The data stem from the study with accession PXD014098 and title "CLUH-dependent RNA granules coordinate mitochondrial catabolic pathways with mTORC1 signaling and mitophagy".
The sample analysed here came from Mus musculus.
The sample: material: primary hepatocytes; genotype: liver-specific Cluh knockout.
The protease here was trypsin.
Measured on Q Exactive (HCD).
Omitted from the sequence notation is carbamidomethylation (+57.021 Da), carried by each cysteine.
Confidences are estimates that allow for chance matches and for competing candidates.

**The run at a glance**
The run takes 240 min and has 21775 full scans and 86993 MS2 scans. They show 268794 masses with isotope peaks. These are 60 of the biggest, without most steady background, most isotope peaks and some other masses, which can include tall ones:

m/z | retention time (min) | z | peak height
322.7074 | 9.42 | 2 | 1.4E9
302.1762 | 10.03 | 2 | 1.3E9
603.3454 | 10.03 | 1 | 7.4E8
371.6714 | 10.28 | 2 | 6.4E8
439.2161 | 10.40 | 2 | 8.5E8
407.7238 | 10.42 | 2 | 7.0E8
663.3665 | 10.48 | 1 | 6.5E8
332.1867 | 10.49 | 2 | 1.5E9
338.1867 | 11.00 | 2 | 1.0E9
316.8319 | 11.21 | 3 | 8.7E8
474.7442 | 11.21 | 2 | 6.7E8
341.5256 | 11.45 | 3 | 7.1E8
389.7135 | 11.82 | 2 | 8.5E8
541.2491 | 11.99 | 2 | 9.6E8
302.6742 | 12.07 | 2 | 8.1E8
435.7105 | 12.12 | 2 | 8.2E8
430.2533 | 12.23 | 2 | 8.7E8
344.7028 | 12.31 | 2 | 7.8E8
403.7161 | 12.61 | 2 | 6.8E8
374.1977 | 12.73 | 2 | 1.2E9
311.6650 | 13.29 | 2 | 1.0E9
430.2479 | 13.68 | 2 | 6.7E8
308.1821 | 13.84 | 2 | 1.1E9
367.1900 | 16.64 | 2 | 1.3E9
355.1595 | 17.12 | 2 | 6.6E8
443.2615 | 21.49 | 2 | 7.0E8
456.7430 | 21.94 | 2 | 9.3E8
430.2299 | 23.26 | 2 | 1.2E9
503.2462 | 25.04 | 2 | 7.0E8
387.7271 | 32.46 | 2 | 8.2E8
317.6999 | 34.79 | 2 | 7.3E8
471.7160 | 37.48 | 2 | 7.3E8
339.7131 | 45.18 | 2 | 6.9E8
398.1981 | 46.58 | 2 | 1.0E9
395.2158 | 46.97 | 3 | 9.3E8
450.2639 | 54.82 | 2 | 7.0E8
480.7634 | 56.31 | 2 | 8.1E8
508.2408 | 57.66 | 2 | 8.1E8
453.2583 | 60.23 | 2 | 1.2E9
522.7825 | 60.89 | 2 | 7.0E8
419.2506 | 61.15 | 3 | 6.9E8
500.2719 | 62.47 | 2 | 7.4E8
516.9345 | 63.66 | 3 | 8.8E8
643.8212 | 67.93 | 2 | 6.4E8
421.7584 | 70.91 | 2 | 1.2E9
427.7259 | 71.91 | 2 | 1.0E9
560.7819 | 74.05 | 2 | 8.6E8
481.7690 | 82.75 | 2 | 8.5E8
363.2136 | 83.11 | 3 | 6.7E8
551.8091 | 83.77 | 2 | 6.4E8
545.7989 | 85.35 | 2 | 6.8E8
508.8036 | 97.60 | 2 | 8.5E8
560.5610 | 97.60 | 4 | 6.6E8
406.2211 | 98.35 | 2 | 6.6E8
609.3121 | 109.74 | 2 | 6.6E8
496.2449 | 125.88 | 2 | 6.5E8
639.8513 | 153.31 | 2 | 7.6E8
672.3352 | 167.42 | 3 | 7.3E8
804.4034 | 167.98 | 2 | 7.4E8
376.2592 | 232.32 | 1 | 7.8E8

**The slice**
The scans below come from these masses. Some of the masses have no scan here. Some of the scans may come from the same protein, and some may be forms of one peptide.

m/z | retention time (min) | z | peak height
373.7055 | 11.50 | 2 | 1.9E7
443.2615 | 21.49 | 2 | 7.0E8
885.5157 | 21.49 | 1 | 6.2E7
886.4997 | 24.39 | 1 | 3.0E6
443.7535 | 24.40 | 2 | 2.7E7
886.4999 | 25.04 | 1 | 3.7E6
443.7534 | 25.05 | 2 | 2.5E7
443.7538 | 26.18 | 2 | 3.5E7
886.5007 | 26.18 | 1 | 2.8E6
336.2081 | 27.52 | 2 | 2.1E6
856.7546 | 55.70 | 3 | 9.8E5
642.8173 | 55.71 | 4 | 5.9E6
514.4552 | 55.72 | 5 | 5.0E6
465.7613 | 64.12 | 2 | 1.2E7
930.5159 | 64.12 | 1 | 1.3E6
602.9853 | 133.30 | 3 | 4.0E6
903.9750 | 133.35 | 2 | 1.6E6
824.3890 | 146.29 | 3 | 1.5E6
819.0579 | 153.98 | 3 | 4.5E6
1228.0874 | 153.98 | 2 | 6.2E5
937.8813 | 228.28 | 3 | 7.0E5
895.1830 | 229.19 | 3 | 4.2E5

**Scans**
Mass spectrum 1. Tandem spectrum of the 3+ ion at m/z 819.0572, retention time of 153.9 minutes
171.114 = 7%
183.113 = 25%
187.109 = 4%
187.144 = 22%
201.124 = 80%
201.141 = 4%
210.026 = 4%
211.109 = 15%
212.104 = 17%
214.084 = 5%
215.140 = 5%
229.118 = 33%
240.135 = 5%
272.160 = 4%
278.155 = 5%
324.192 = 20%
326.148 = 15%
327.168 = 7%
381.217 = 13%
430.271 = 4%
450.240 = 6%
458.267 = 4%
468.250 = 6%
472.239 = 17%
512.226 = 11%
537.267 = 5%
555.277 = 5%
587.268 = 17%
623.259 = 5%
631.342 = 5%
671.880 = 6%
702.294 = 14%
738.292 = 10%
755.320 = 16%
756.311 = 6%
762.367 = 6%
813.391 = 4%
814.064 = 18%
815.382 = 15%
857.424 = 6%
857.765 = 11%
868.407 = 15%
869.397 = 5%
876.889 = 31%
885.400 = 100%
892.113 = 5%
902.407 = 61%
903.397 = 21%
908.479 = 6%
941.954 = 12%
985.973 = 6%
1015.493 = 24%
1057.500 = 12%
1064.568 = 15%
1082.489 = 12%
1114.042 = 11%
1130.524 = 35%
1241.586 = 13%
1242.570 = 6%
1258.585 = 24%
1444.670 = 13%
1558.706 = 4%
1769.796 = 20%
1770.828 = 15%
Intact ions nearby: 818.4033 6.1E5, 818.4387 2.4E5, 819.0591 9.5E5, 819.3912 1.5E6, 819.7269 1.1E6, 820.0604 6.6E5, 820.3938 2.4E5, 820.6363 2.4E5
Explained peaks:
278.155,y2
472.239,y4
587.268,y5
702.294,y6
815.382,y7
902.407,y8
1015.493,y9
1130.524,y10
1258.585,y11
1444.670,y12
1558.706,y13
1769.796,y15
885.400,y15++
941.954,y16++
1057.500,y19++
1114.042,y20++
229.118,b2
876.889,y15-NH3++
211.109,b2-H2O
324.192,b3-H2O
381.217,b4-H2O
468.250,b5-H2O
555.277,b6-H2O
201.124,a2
813.391,precursor-NH3+++
171.114,int. LG
212.104,int. PN
326.148,int. PNN
512.226,int. PNNW
755.320,int. PNNWQD
Peptide call: EVLGSSLPNNWQDISLDDGHMK
Confidence in the match: 99%
Alternative assignments: none close
Source protein: Large ribosomal subunit protein mL50 (Mrpl50, Q8VDT9)

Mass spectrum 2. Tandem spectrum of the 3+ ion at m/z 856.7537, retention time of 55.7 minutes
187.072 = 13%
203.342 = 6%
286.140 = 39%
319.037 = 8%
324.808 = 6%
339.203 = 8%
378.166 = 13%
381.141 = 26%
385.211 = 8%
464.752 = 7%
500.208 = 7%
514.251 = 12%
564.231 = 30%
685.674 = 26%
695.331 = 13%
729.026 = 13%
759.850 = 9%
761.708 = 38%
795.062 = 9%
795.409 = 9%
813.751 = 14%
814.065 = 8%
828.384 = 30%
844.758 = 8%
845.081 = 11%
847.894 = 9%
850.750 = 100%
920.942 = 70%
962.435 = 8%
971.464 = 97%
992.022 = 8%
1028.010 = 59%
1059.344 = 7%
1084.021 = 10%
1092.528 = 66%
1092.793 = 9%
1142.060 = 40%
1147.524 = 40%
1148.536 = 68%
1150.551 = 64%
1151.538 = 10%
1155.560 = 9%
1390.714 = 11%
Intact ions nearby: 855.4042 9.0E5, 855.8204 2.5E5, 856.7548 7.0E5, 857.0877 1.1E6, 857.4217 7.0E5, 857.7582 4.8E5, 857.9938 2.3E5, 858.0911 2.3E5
Explained peaks:
695.331,y11++
759.850,y12++
828.384,y13++
920.942,y15++
971.464,y16++
1028.010,y17++
1092.528,y18++
1142.060,y19++
761.708,y19+++
187.072,b2
286.140,b3
385.211,b4
514.251,b5
1084.021,y18-NH3++
850.750,precursor-H2O+++
Peptide call: EGVVEITGKHEERQDEHGYISR
Confidence in the match: 90%
Alternative assignments: none close
Source protein: Heat shock protein beta-1 (Hspb1, P14602)

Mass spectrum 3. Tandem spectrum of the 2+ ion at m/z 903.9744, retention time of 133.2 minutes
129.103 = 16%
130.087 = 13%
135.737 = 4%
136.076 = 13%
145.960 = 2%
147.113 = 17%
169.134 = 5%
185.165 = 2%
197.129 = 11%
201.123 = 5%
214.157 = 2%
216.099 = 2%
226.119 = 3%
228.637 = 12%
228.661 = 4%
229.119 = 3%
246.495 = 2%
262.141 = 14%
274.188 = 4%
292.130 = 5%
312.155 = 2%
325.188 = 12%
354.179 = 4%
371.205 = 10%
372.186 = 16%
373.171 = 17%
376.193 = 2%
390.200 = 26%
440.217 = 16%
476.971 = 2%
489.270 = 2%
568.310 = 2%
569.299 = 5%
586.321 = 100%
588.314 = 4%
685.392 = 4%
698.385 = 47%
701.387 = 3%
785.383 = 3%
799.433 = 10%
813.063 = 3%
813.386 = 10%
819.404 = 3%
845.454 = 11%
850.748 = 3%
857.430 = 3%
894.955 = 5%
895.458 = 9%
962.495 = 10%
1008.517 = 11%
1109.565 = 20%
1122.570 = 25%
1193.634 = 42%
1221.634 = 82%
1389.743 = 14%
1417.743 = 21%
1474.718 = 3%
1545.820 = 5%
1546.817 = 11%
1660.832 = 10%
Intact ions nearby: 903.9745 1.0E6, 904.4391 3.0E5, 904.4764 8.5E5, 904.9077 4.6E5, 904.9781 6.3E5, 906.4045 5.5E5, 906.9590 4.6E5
Explained peaks:
147.113,y1
262.141,y2
390.200,y3
489.270,y4
586.321,y5
685.392,y6
799.433,y7
962.495,y8
1109.565,y9
371.205,b3
698.385,b6
845.454,b7
1008.517,b8
1122.570,b9
1221.634,b10
1417.743,b12
1545.820,b13
1660.832,b14
129.103,y1-H2O
130.087,y1-NH3
372.186,y3-H2O
373.171,y3-NH3
568.310,y5-H2O
569.299,y5-NH3
354.179,b3-NH3
1193.634,a10
895.458,precursor-NH3++
169.134,int. VP-CO
197.129,int. VP
201.123,int. LD-CO
229.119,int. LD
325.188,int. PVQ
440.217,int. PVQD
136.076,imm Y
Peptide call: VRDVLDFYNVPVQDK
Confidence in the match: 99%
Alternative assignments: none close
Source protein: Large ribosomal subunit protein mL50 (Mrpl50, Q8VDT9)

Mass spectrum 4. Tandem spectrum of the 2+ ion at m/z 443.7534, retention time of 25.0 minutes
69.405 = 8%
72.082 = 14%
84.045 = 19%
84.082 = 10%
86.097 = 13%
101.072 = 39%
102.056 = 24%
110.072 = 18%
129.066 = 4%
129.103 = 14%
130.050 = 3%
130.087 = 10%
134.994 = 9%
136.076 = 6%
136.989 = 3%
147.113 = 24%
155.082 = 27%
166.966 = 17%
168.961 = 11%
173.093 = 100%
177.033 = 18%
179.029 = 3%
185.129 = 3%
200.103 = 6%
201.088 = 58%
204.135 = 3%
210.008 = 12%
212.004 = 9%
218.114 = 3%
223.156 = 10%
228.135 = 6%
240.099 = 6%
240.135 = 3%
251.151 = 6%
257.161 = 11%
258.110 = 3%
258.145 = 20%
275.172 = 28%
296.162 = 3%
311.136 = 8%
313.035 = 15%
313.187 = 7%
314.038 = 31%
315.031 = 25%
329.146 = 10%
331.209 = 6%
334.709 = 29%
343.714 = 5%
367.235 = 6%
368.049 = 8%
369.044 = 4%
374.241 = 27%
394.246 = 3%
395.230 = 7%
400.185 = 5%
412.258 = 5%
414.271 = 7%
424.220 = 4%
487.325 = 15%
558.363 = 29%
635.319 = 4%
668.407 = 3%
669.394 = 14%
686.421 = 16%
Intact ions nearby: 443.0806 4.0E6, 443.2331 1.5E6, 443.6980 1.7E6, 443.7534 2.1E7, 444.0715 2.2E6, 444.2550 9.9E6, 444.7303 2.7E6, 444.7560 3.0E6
Explained peaks:
147.113,y1
275.172,y2
374.241,y3
487.325,y4
558.363,y5
686.421,y6
343.714,y6++
201.088,b2
329.146,b3
400.185,b4
129.103,y1-H2O
130.087,y1-NH3
257.161,y2-H2O
258.145,y2-NH3
669.394,y6-NH3
311.136,b3-H2O
173.093,a2
185.129,int. AL
200.103,int. QA
228.135,int. VQ
258.110,int. Q[Deamidated]Q
313.187,int. QAL
412.258,int. QALV
72.082,imm V
84.045,imm Q-NH3
84.082,imm K-NH3
86.097,imm L/I
101.072,imm Q
Peptide call: AQ[Deamidated]QALVQK
Confidence in the match: 98%
Alternative assignments: none close
Source protein: ATP synthase peripheral stalk subunit b, mitochondrial (Atp5pb, Q9CQQ7)

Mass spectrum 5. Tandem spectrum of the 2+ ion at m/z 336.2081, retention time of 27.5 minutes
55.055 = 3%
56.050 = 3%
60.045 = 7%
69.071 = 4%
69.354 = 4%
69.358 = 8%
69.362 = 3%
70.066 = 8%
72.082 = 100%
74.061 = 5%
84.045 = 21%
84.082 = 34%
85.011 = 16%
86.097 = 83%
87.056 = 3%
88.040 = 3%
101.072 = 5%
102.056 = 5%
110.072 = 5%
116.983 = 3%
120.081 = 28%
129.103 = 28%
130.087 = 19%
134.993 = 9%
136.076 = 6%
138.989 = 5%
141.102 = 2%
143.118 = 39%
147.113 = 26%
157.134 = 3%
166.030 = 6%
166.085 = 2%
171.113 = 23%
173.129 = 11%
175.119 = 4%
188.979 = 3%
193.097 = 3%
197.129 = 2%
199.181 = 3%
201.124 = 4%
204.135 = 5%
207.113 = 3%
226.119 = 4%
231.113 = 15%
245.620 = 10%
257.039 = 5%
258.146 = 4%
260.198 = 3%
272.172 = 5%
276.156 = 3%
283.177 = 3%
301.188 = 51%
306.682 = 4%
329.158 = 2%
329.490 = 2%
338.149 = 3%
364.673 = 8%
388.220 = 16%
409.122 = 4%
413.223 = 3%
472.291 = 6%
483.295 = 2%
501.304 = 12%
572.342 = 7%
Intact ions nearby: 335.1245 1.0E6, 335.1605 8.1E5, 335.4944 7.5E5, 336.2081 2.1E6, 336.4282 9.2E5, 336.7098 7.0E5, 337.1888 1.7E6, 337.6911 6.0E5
Explained peaks:
147.113,y1
204.135,y2
301.188,y3
388.220,y4
501.304,y5
572.342,y6
171.113,b2
129.103,y1-H2O
130.087,y1-NH3
283.177,y3-H2O
483.295,y5-H2O
143.118,a2
173.129,int. IS-CO
201.124,int. IS
60.045,imm S
70.066,imm P
72.082,imm V
84.082,imm K-NH3
86.097,imm L/I
Peptide call: VAISPGK
Confidence in the match: 99%
Alternative assignments: none close
Source protein: Protein mono-ADP-ribosyltransferase PARP14 (Parp14, Q2EMV9)

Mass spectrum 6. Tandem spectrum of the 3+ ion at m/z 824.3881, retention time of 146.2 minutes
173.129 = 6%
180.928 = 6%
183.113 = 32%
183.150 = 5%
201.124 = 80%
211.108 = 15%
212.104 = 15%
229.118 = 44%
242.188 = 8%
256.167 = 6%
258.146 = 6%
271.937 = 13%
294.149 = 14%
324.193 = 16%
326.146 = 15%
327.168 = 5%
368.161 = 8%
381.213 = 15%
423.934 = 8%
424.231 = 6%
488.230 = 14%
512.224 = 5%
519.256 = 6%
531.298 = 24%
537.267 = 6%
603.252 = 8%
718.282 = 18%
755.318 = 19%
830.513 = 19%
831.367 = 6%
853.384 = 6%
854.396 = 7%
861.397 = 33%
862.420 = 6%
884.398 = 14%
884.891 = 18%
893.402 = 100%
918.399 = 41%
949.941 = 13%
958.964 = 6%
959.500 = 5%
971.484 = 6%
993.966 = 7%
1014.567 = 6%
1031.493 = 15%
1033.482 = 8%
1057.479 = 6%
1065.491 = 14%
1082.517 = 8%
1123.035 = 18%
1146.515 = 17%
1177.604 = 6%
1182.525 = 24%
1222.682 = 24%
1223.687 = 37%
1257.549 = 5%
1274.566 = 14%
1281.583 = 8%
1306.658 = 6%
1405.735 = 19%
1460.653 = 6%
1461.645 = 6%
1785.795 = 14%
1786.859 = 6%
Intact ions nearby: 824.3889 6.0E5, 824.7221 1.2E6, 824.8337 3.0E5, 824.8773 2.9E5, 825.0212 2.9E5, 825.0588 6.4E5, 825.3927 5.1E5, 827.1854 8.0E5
Against scan 1, this peptide measures about 15.99 Da heavier. The peaks in common include scan 1's b2. Shifted by that mass: scan 1's y2 to 294.149, y4 to 488.230, y5 to 603.252, y6 to 718.282, y7 to 831.367.
Explained peaks:
294.149,y2
488.230,y4
603.252,y5
718.282,y6
831.367,y7
918.399,y8
1031.493,y9
1146.515,y10
1274.566,y11
1460.653,y12
1785.795,y15
893.402,y15++
949.941,y16++
1065.491,y19++
229.118,b2
424.231,y4-CH4SO
854.396,y8-CH4SO
1082.517,y10-CH4SO
1257.549,y11-NH3
861.397,y15-CH4SO++
884.398,y15-H2O++
884.891,y15-NH3++
1033.482,y19-CH4SO++
211.108,b2-H2O
324.193,b3-H2O
381.213,b4-H2O
201.124,a2
212.104,int. PN
258.146,int. LGS
326.146,int. PNN
512.224,int. PNNW
1461.645,y12 isotope
Peptide call: EVLGSSLPNNWQDISLDDGHM[Oxidation]K
Confidence in the match: 99%
Alternative assignments: none close
Source protein: Large ribosomal subunit protein mL50 (Mrpl50, Q8VDT9)

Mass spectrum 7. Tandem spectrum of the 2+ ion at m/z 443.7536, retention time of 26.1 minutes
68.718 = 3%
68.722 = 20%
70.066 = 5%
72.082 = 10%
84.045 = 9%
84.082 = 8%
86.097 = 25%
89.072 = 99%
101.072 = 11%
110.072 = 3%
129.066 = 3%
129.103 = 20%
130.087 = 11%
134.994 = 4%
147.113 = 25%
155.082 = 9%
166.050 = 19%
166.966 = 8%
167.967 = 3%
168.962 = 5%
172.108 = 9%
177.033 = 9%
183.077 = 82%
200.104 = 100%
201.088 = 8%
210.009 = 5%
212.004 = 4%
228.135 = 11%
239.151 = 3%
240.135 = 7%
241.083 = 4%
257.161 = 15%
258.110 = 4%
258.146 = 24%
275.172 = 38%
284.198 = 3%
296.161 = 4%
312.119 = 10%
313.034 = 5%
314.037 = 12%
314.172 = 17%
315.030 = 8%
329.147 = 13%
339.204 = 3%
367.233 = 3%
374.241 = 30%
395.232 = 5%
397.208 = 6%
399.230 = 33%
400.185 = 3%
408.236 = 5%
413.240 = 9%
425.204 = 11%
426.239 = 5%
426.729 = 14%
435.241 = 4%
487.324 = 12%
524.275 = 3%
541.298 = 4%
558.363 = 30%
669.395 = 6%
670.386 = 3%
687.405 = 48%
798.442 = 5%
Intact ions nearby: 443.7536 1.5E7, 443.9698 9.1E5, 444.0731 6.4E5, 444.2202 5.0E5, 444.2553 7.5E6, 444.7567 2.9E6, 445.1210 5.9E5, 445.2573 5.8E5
The same precursor as scan 4. A modification may sit on another residue here, which would move the fragments between the two sites. Recurring here: that scan's b3, b4, y1, y2, y3, y4 and y5.
Explained peaks:
147.113,y1
275.172,y2
374.241,y3
487.324,y4
558.363,y5
687.405,y6
408.236,y7++
200.104,b2
329.147,b3
400.185,b4
129.103,y1-H2O
130.087,y1-NH3
257.161,y2-H2O
258.146,y2-NH3
798.442,y7-NH3
183.077,b2-NH3
312.119,b3-NH3
172.108,a2
435.241,precursor-NH3++
201.088,int. Q[Deamidated]A
228.135,int. VQ
258.110,int. QQ[Deamidated]
284.198,int. ALV
314.172,int. Q[Deamidated]AL
413.240,int. Q[Deamidated]ALV
72.082,imm V
84.045,imm Q-NH3
84.082,imm K-NH3
86.097,imm L/I
101.072,imm Q
Peptide call: AQQ[Deamidated]ALVQK
Confidence in the match: 99%
Alternative assignments: none close
Source protein: ATP synthase peripheral stalk subunit b, mitochondrial (Atp5pb, Q9CQQ7)

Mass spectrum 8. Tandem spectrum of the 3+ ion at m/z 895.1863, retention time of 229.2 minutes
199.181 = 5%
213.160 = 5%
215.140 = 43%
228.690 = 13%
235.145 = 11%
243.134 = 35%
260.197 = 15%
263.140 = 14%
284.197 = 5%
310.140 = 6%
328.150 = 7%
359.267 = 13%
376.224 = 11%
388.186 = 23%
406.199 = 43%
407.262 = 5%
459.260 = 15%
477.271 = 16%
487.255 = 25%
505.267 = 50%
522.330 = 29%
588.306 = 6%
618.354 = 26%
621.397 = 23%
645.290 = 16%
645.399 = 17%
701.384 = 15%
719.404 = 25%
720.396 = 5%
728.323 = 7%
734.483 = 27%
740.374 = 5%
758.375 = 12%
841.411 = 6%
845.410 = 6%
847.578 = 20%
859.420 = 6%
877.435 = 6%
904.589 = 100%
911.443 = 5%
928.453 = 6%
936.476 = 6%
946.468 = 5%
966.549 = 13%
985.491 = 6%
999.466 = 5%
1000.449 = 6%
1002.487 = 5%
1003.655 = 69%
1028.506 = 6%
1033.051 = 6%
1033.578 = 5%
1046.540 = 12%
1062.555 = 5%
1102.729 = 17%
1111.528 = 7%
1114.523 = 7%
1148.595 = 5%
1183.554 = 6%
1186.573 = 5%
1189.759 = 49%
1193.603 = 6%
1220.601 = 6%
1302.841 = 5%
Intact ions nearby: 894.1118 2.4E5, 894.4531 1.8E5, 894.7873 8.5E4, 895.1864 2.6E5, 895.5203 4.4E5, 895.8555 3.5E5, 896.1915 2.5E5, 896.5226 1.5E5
Explained peaks:
260.197,y2
359.267,y3
522.330,y4
621.397,y5
734.483,y6
847.578,y7
904.589,y8
1003.655,y9
1102.729,y10
1189.759,y11
1302.841,y12
243.134,b2
406.199,b3
505.267,b4
618.354,b5
719.404,b6
1046.540,b9
1193.603,b10
388.186,b3-H2O
487.255,b4-H2O
701.384,b6-H2O
215.140,a2
477.271,a4
213.160,int. VI
235.145,int. YV-CO
263.140,int. YV
284.197,int. GLI
310.140,int. TPE-H2O
328.150,int. TPE
376.224,int. IYV
Peptide call: EIYVITPETFSTISVVGLIVYVIK
Confidence in the match: 90%
Alternative assignments: none close
Source protein: ATP synthase peripheral stalk subunit b, mitochondrial (Atp5pb, Q9CQQ7)

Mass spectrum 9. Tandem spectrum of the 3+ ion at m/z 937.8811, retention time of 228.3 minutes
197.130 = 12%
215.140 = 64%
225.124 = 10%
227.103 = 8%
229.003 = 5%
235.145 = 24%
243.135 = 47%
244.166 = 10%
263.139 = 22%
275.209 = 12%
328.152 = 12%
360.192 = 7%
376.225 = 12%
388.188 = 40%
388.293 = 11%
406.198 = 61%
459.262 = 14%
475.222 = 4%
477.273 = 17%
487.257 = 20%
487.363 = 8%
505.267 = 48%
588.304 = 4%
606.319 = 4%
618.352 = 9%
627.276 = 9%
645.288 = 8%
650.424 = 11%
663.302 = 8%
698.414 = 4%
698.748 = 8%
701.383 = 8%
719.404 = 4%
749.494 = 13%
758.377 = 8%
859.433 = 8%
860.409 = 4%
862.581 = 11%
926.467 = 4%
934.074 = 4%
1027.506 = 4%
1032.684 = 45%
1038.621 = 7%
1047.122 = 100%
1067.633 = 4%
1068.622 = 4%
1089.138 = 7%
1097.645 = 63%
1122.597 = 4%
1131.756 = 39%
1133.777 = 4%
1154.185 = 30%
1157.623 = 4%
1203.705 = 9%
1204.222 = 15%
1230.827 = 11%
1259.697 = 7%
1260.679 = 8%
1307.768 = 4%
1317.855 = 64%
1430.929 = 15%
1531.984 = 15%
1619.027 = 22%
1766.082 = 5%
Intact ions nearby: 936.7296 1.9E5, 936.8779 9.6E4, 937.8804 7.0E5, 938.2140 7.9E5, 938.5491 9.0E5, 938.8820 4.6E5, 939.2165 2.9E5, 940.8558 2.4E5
Against scan 8, this peptide measures about 128.08 Da heavier. Recurring here: that scan's b2, b3, b4, b5 and b6. Moved by the same mass: scan 8's y3 to 487.363 (y4 here), y4 to 650.424 (y5 here), y5 to 749.494 (y6 here), y6 to 862.581 (y7 here), y8 to 1032.684 (y9 here).
Explained peaks:
275.209,y2
388.293,y3
487.363,y4
650.424,y5
749.494,y6
862.581,y7
1032.684,y9
1131.756,y10
1230.827,y11
1317.855,y12
1430.929,y13
1531.984,y14
1619.027,y15
1766.082,y16
934.074,y17++
1047.122,y19++
1097.645,y20++
1154.185,y21++
243.135,b2
406.198,b3
505.267,b4
618.352,b5
719.404,b6
1089.138,y20-NH3++
225.124,b2-H2O
388.188,b3-H2O
487.257,b4-H2O
701.383,b6-H2O
215.140,a2
477.273,a4
227.103,int. PE
235.145,int. YV-CO
263.139,int. YV
328.152,int. TPE
376.225,int. IYV
475.222,int. PETF
663.302,int. PETFST
Peptide call: EIYVITPETFSTISVVGLIVYVIKK
Confidence in the match: 99%
Alternative assignments: none close
Source protein: ATP synthase peripheral stalk subunit b, mitochondrial (Atp5pb, Q9CQQ7)

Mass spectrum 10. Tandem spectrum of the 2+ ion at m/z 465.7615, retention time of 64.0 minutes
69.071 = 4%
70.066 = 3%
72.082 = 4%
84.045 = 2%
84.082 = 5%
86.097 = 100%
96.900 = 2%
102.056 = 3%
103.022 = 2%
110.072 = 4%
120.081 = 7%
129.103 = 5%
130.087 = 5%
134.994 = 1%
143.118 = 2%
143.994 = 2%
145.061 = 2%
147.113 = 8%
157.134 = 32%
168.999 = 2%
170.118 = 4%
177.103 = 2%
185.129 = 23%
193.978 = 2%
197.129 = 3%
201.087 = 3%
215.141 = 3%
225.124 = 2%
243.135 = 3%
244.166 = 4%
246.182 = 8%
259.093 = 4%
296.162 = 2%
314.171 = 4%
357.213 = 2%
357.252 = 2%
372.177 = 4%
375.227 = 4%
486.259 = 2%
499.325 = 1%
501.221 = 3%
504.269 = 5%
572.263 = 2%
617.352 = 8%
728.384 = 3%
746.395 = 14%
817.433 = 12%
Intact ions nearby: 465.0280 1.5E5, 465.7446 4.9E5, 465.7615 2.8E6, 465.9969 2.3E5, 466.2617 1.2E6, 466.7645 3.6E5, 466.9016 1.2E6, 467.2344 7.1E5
Explained peaks:
147.113,y1
246.182,y2
375.227,y3
504.269,y4
617.352,y5
746.395,y6
817.433,y7
185.129,b2
314.171,b3
129.103,y1-H2O
130.087,y1-NH3
357.213,y3-H2O
486.259,y4-H2O
728.384,y6-H2O
296.162,b3-H2O
157.134,a2
201.087,int. AQ[Deamidated]
215.141,int. Q[Deamidated]L-CO
243.135,int. Q[Deamidated]L
259.093,int. EE
372.177,int. Q[Deamidated]LE
501.221,int. Q[Deamidated]LEE
72.082,imm V
84.045,imm E-H2O
84.082,imm K-NH3
86.097,imm L/I
102.056,imm E
Peptide call: IAQ[Deamidated]LEEVK
Confidence in the match: 99%
Alternative assignments: none close
Source protein: ATP synthase peripheral stalk subunit b, mitochondrial (Atp5pb, Q9CQQ7)

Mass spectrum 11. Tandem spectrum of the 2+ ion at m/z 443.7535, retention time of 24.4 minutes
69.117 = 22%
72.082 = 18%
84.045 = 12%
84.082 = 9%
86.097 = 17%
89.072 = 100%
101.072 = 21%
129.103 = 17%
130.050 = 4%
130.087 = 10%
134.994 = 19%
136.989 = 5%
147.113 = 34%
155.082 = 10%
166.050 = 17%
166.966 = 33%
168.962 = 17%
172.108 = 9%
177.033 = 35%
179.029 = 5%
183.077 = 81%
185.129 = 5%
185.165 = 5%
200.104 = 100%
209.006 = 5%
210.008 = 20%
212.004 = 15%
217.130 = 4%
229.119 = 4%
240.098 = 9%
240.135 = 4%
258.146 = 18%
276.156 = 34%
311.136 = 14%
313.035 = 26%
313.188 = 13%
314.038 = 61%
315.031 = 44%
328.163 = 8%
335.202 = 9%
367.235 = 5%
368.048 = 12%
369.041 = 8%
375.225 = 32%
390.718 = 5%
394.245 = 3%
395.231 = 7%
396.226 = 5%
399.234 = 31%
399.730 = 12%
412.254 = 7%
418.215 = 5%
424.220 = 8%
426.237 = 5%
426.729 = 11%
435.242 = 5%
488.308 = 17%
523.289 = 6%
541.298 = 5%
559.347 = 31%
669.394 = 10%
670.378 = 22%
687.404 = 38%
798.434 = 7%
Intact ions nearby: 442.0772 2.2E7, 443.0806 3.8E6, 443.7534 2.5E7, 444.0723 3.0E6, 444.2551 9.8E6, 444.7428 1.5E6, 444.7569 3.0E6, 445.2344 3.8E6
Same precursor as scan 7, but 2 min earlier. A modification may sit on another residue here, which would move the fragments between the two sites. Shared peaks include scan 7's b2, y1 and y6.
Explained peaks:
147.113,y1
276.156,y2
375.225,y3
488.308,y4
559.347,y5
687.404,y6
200.104,b2
328.163,b3
129.103,y1-H2O
130.087,y1-NH3
258.146,y2-H2O
670.378,y6-NH3
798.434,y7-NH3
183.077,b2-NH3
311.136,b3-NH3
172.108,a2
435.242,precursor-NH3++
185.129,int. AL
229.119,int. VQ[Deamidated]
313.188,int. QAL
412.254,int. QALV
72.082,imm V
84.045,imm Q-NH3
84.082,imm K-NH3
86.097,imm L/I
101.072,imm Q
Peptide call: AQQALVQ[Deamidated]K
Confidence in the match: 99%
Alternative assignments: none close
Source protein: ATP synthase peripheral stalk subunit b, mitochondrial (Atp5pb, Q9CQQ7)

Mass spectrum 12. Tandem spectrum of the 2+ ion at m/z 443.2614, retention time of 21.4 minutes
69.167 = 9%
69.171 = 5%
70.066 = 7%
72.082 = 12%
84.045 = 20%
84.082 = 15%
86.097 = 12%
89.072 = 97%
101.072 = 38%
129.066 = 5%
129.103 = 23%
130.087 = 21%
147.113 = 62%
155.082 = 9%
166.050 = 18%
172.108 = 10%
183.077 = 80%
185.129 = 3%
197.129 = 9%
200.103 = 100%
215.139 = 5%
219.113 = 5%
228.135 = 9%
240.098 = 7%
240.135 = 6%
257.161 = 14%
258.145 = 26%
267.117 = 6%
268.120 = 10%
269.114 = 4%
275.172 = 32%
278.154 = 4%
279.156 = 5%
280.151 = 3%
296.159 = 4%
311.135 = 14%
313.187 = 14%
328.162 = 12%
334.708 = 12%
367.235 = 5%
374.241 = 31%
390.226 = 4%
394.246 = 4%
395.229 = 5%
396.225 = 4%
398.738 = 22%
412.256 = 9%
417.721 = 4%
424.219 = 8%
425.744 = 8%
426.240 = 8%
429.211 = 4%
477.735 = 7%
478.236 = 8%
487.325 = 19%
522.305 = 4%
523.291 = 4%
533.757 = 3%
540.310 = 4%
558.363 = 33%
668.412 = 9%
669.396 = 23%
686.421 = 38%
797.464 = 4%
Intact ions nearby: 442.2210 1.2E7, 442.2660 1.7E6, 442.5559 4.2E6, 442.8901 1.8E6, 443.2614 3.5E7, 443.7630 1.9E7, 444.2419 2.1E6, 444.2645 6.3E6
Relative to scan 4, the neutral mass is about 0.98 Da lighter. Recurring here: that scan's y1, y2, y3, y4, y5 and y6. Shifted by that mass: scan 4's b2 to 200.103, b3 to 328.162.
Explained peaks:
147.113,y1
275.172,y2
374.241,y3
487.325,y4
558.363,y5
686.421,y6
200.103,b2
328.162,b3
129.103,y1-H2O
130.087,y1-NH3
257.161,y2-H2O
258.145,y2-NH3
669.396,y6-NH3
183.077,b2-NH3
311.135,b3-NH3
172.108,a2
185.129,int. AL
228.135,int. VQ
313.187,int. QAL
412.256,int. QALV
72.082,imm V
84.045,imm Q-NH3
84.082,imm K-NH3
86.097,imm L/I
101.072,imm Q
Peptide call: AQQALVQK
Confidence in the match: 99%
Alternative assignments: none close
Source protein: ATP synthase peripheral stalk subunit b, mitochondrial (Atp5pb, Q9CQQ7)

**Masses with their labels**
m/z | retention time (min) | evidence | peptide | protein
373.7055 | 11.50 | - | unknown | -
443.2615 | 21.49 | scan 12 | AQQALVQK | Atp5pb
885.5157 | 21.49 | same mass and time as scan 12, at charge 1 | AQQALVQK | Atp5pb
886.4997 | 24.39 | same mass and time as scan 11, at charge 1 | AQQALVQ[Deamidated]K | Atp5pb
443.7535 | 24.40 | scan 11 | AQQALVQ[Deamidated]K | Atp5pb
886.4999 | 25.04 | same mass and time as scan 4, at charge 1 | AQ[Deamidated]QALVQK | Atp5pb
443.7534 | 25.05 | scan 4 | AQ[Deamidated]QALVQK | Atp5pb
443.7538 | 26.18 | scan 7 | AQQ[Deamidated]ALVQK | Atp5pb
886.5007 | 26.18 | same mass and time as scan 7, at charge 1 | AQQ[Deamidated]ALVQK | Atp5pb
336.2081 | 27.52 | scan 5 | VAISPGK | Parp14
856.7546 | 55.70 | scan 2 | EGVVEITGKHEERQDEHGYISR | Hspb1
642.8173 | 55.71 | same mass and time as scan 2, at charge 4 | EGVVEITGKHEERQDEHGYISR | Hspb1
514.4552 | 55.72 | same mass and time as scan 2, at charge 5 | EGVVEITGKHEERQDEHGYISR | Hspb1
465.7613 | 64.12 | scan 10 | IAQ[Deamidated]LEEVK | Atp5pb
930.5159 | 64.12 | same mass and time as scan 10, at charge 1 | IAQ[Deamidated]LEEVK | Atp5pb
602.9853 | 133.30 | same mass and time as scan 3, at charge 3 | VRDVLDFYNVPVQDK | Mrpl50
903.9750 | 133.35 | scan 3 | VRDVLDFYNVPVQDK | Mrpl50
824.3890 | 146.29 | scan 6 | EVLGSSLPNNWQDISLDDGHM[Oxidation]K | Mrpl50
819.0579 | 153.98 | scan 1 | EVLGSSLPNNWQDISLDDGHMK | Mrpl50
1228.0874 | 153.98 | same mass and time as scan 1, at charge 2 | EVLGSSLPNNWQDISLDDGHMK | Mrpl50
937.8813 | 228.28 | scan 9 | EIYVITPETFSTISVVGLIVYVIKK | Atp5pb
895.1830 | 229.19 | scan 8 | EIYVITPETFSTISVVGLIVYVIK | Atp5pb

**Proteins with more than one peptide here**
- Scans 1, 3 and 6: 2 peptides of Large ribosomal subunit protein mL50 (Mrpl50, Q8VDT9). These scans cover residues 77-98 and 124-138 of its 159 residues.
- Scans 4, 7, 8, 9, 10, 11 and 12: 4 peptides of ATP synthase peripheral stalk subunit b, mitochondrial (Atp5pb, Q9CQQ7). These scans cover residues 91-115, 132-139 and 155-162 of its 256 residues.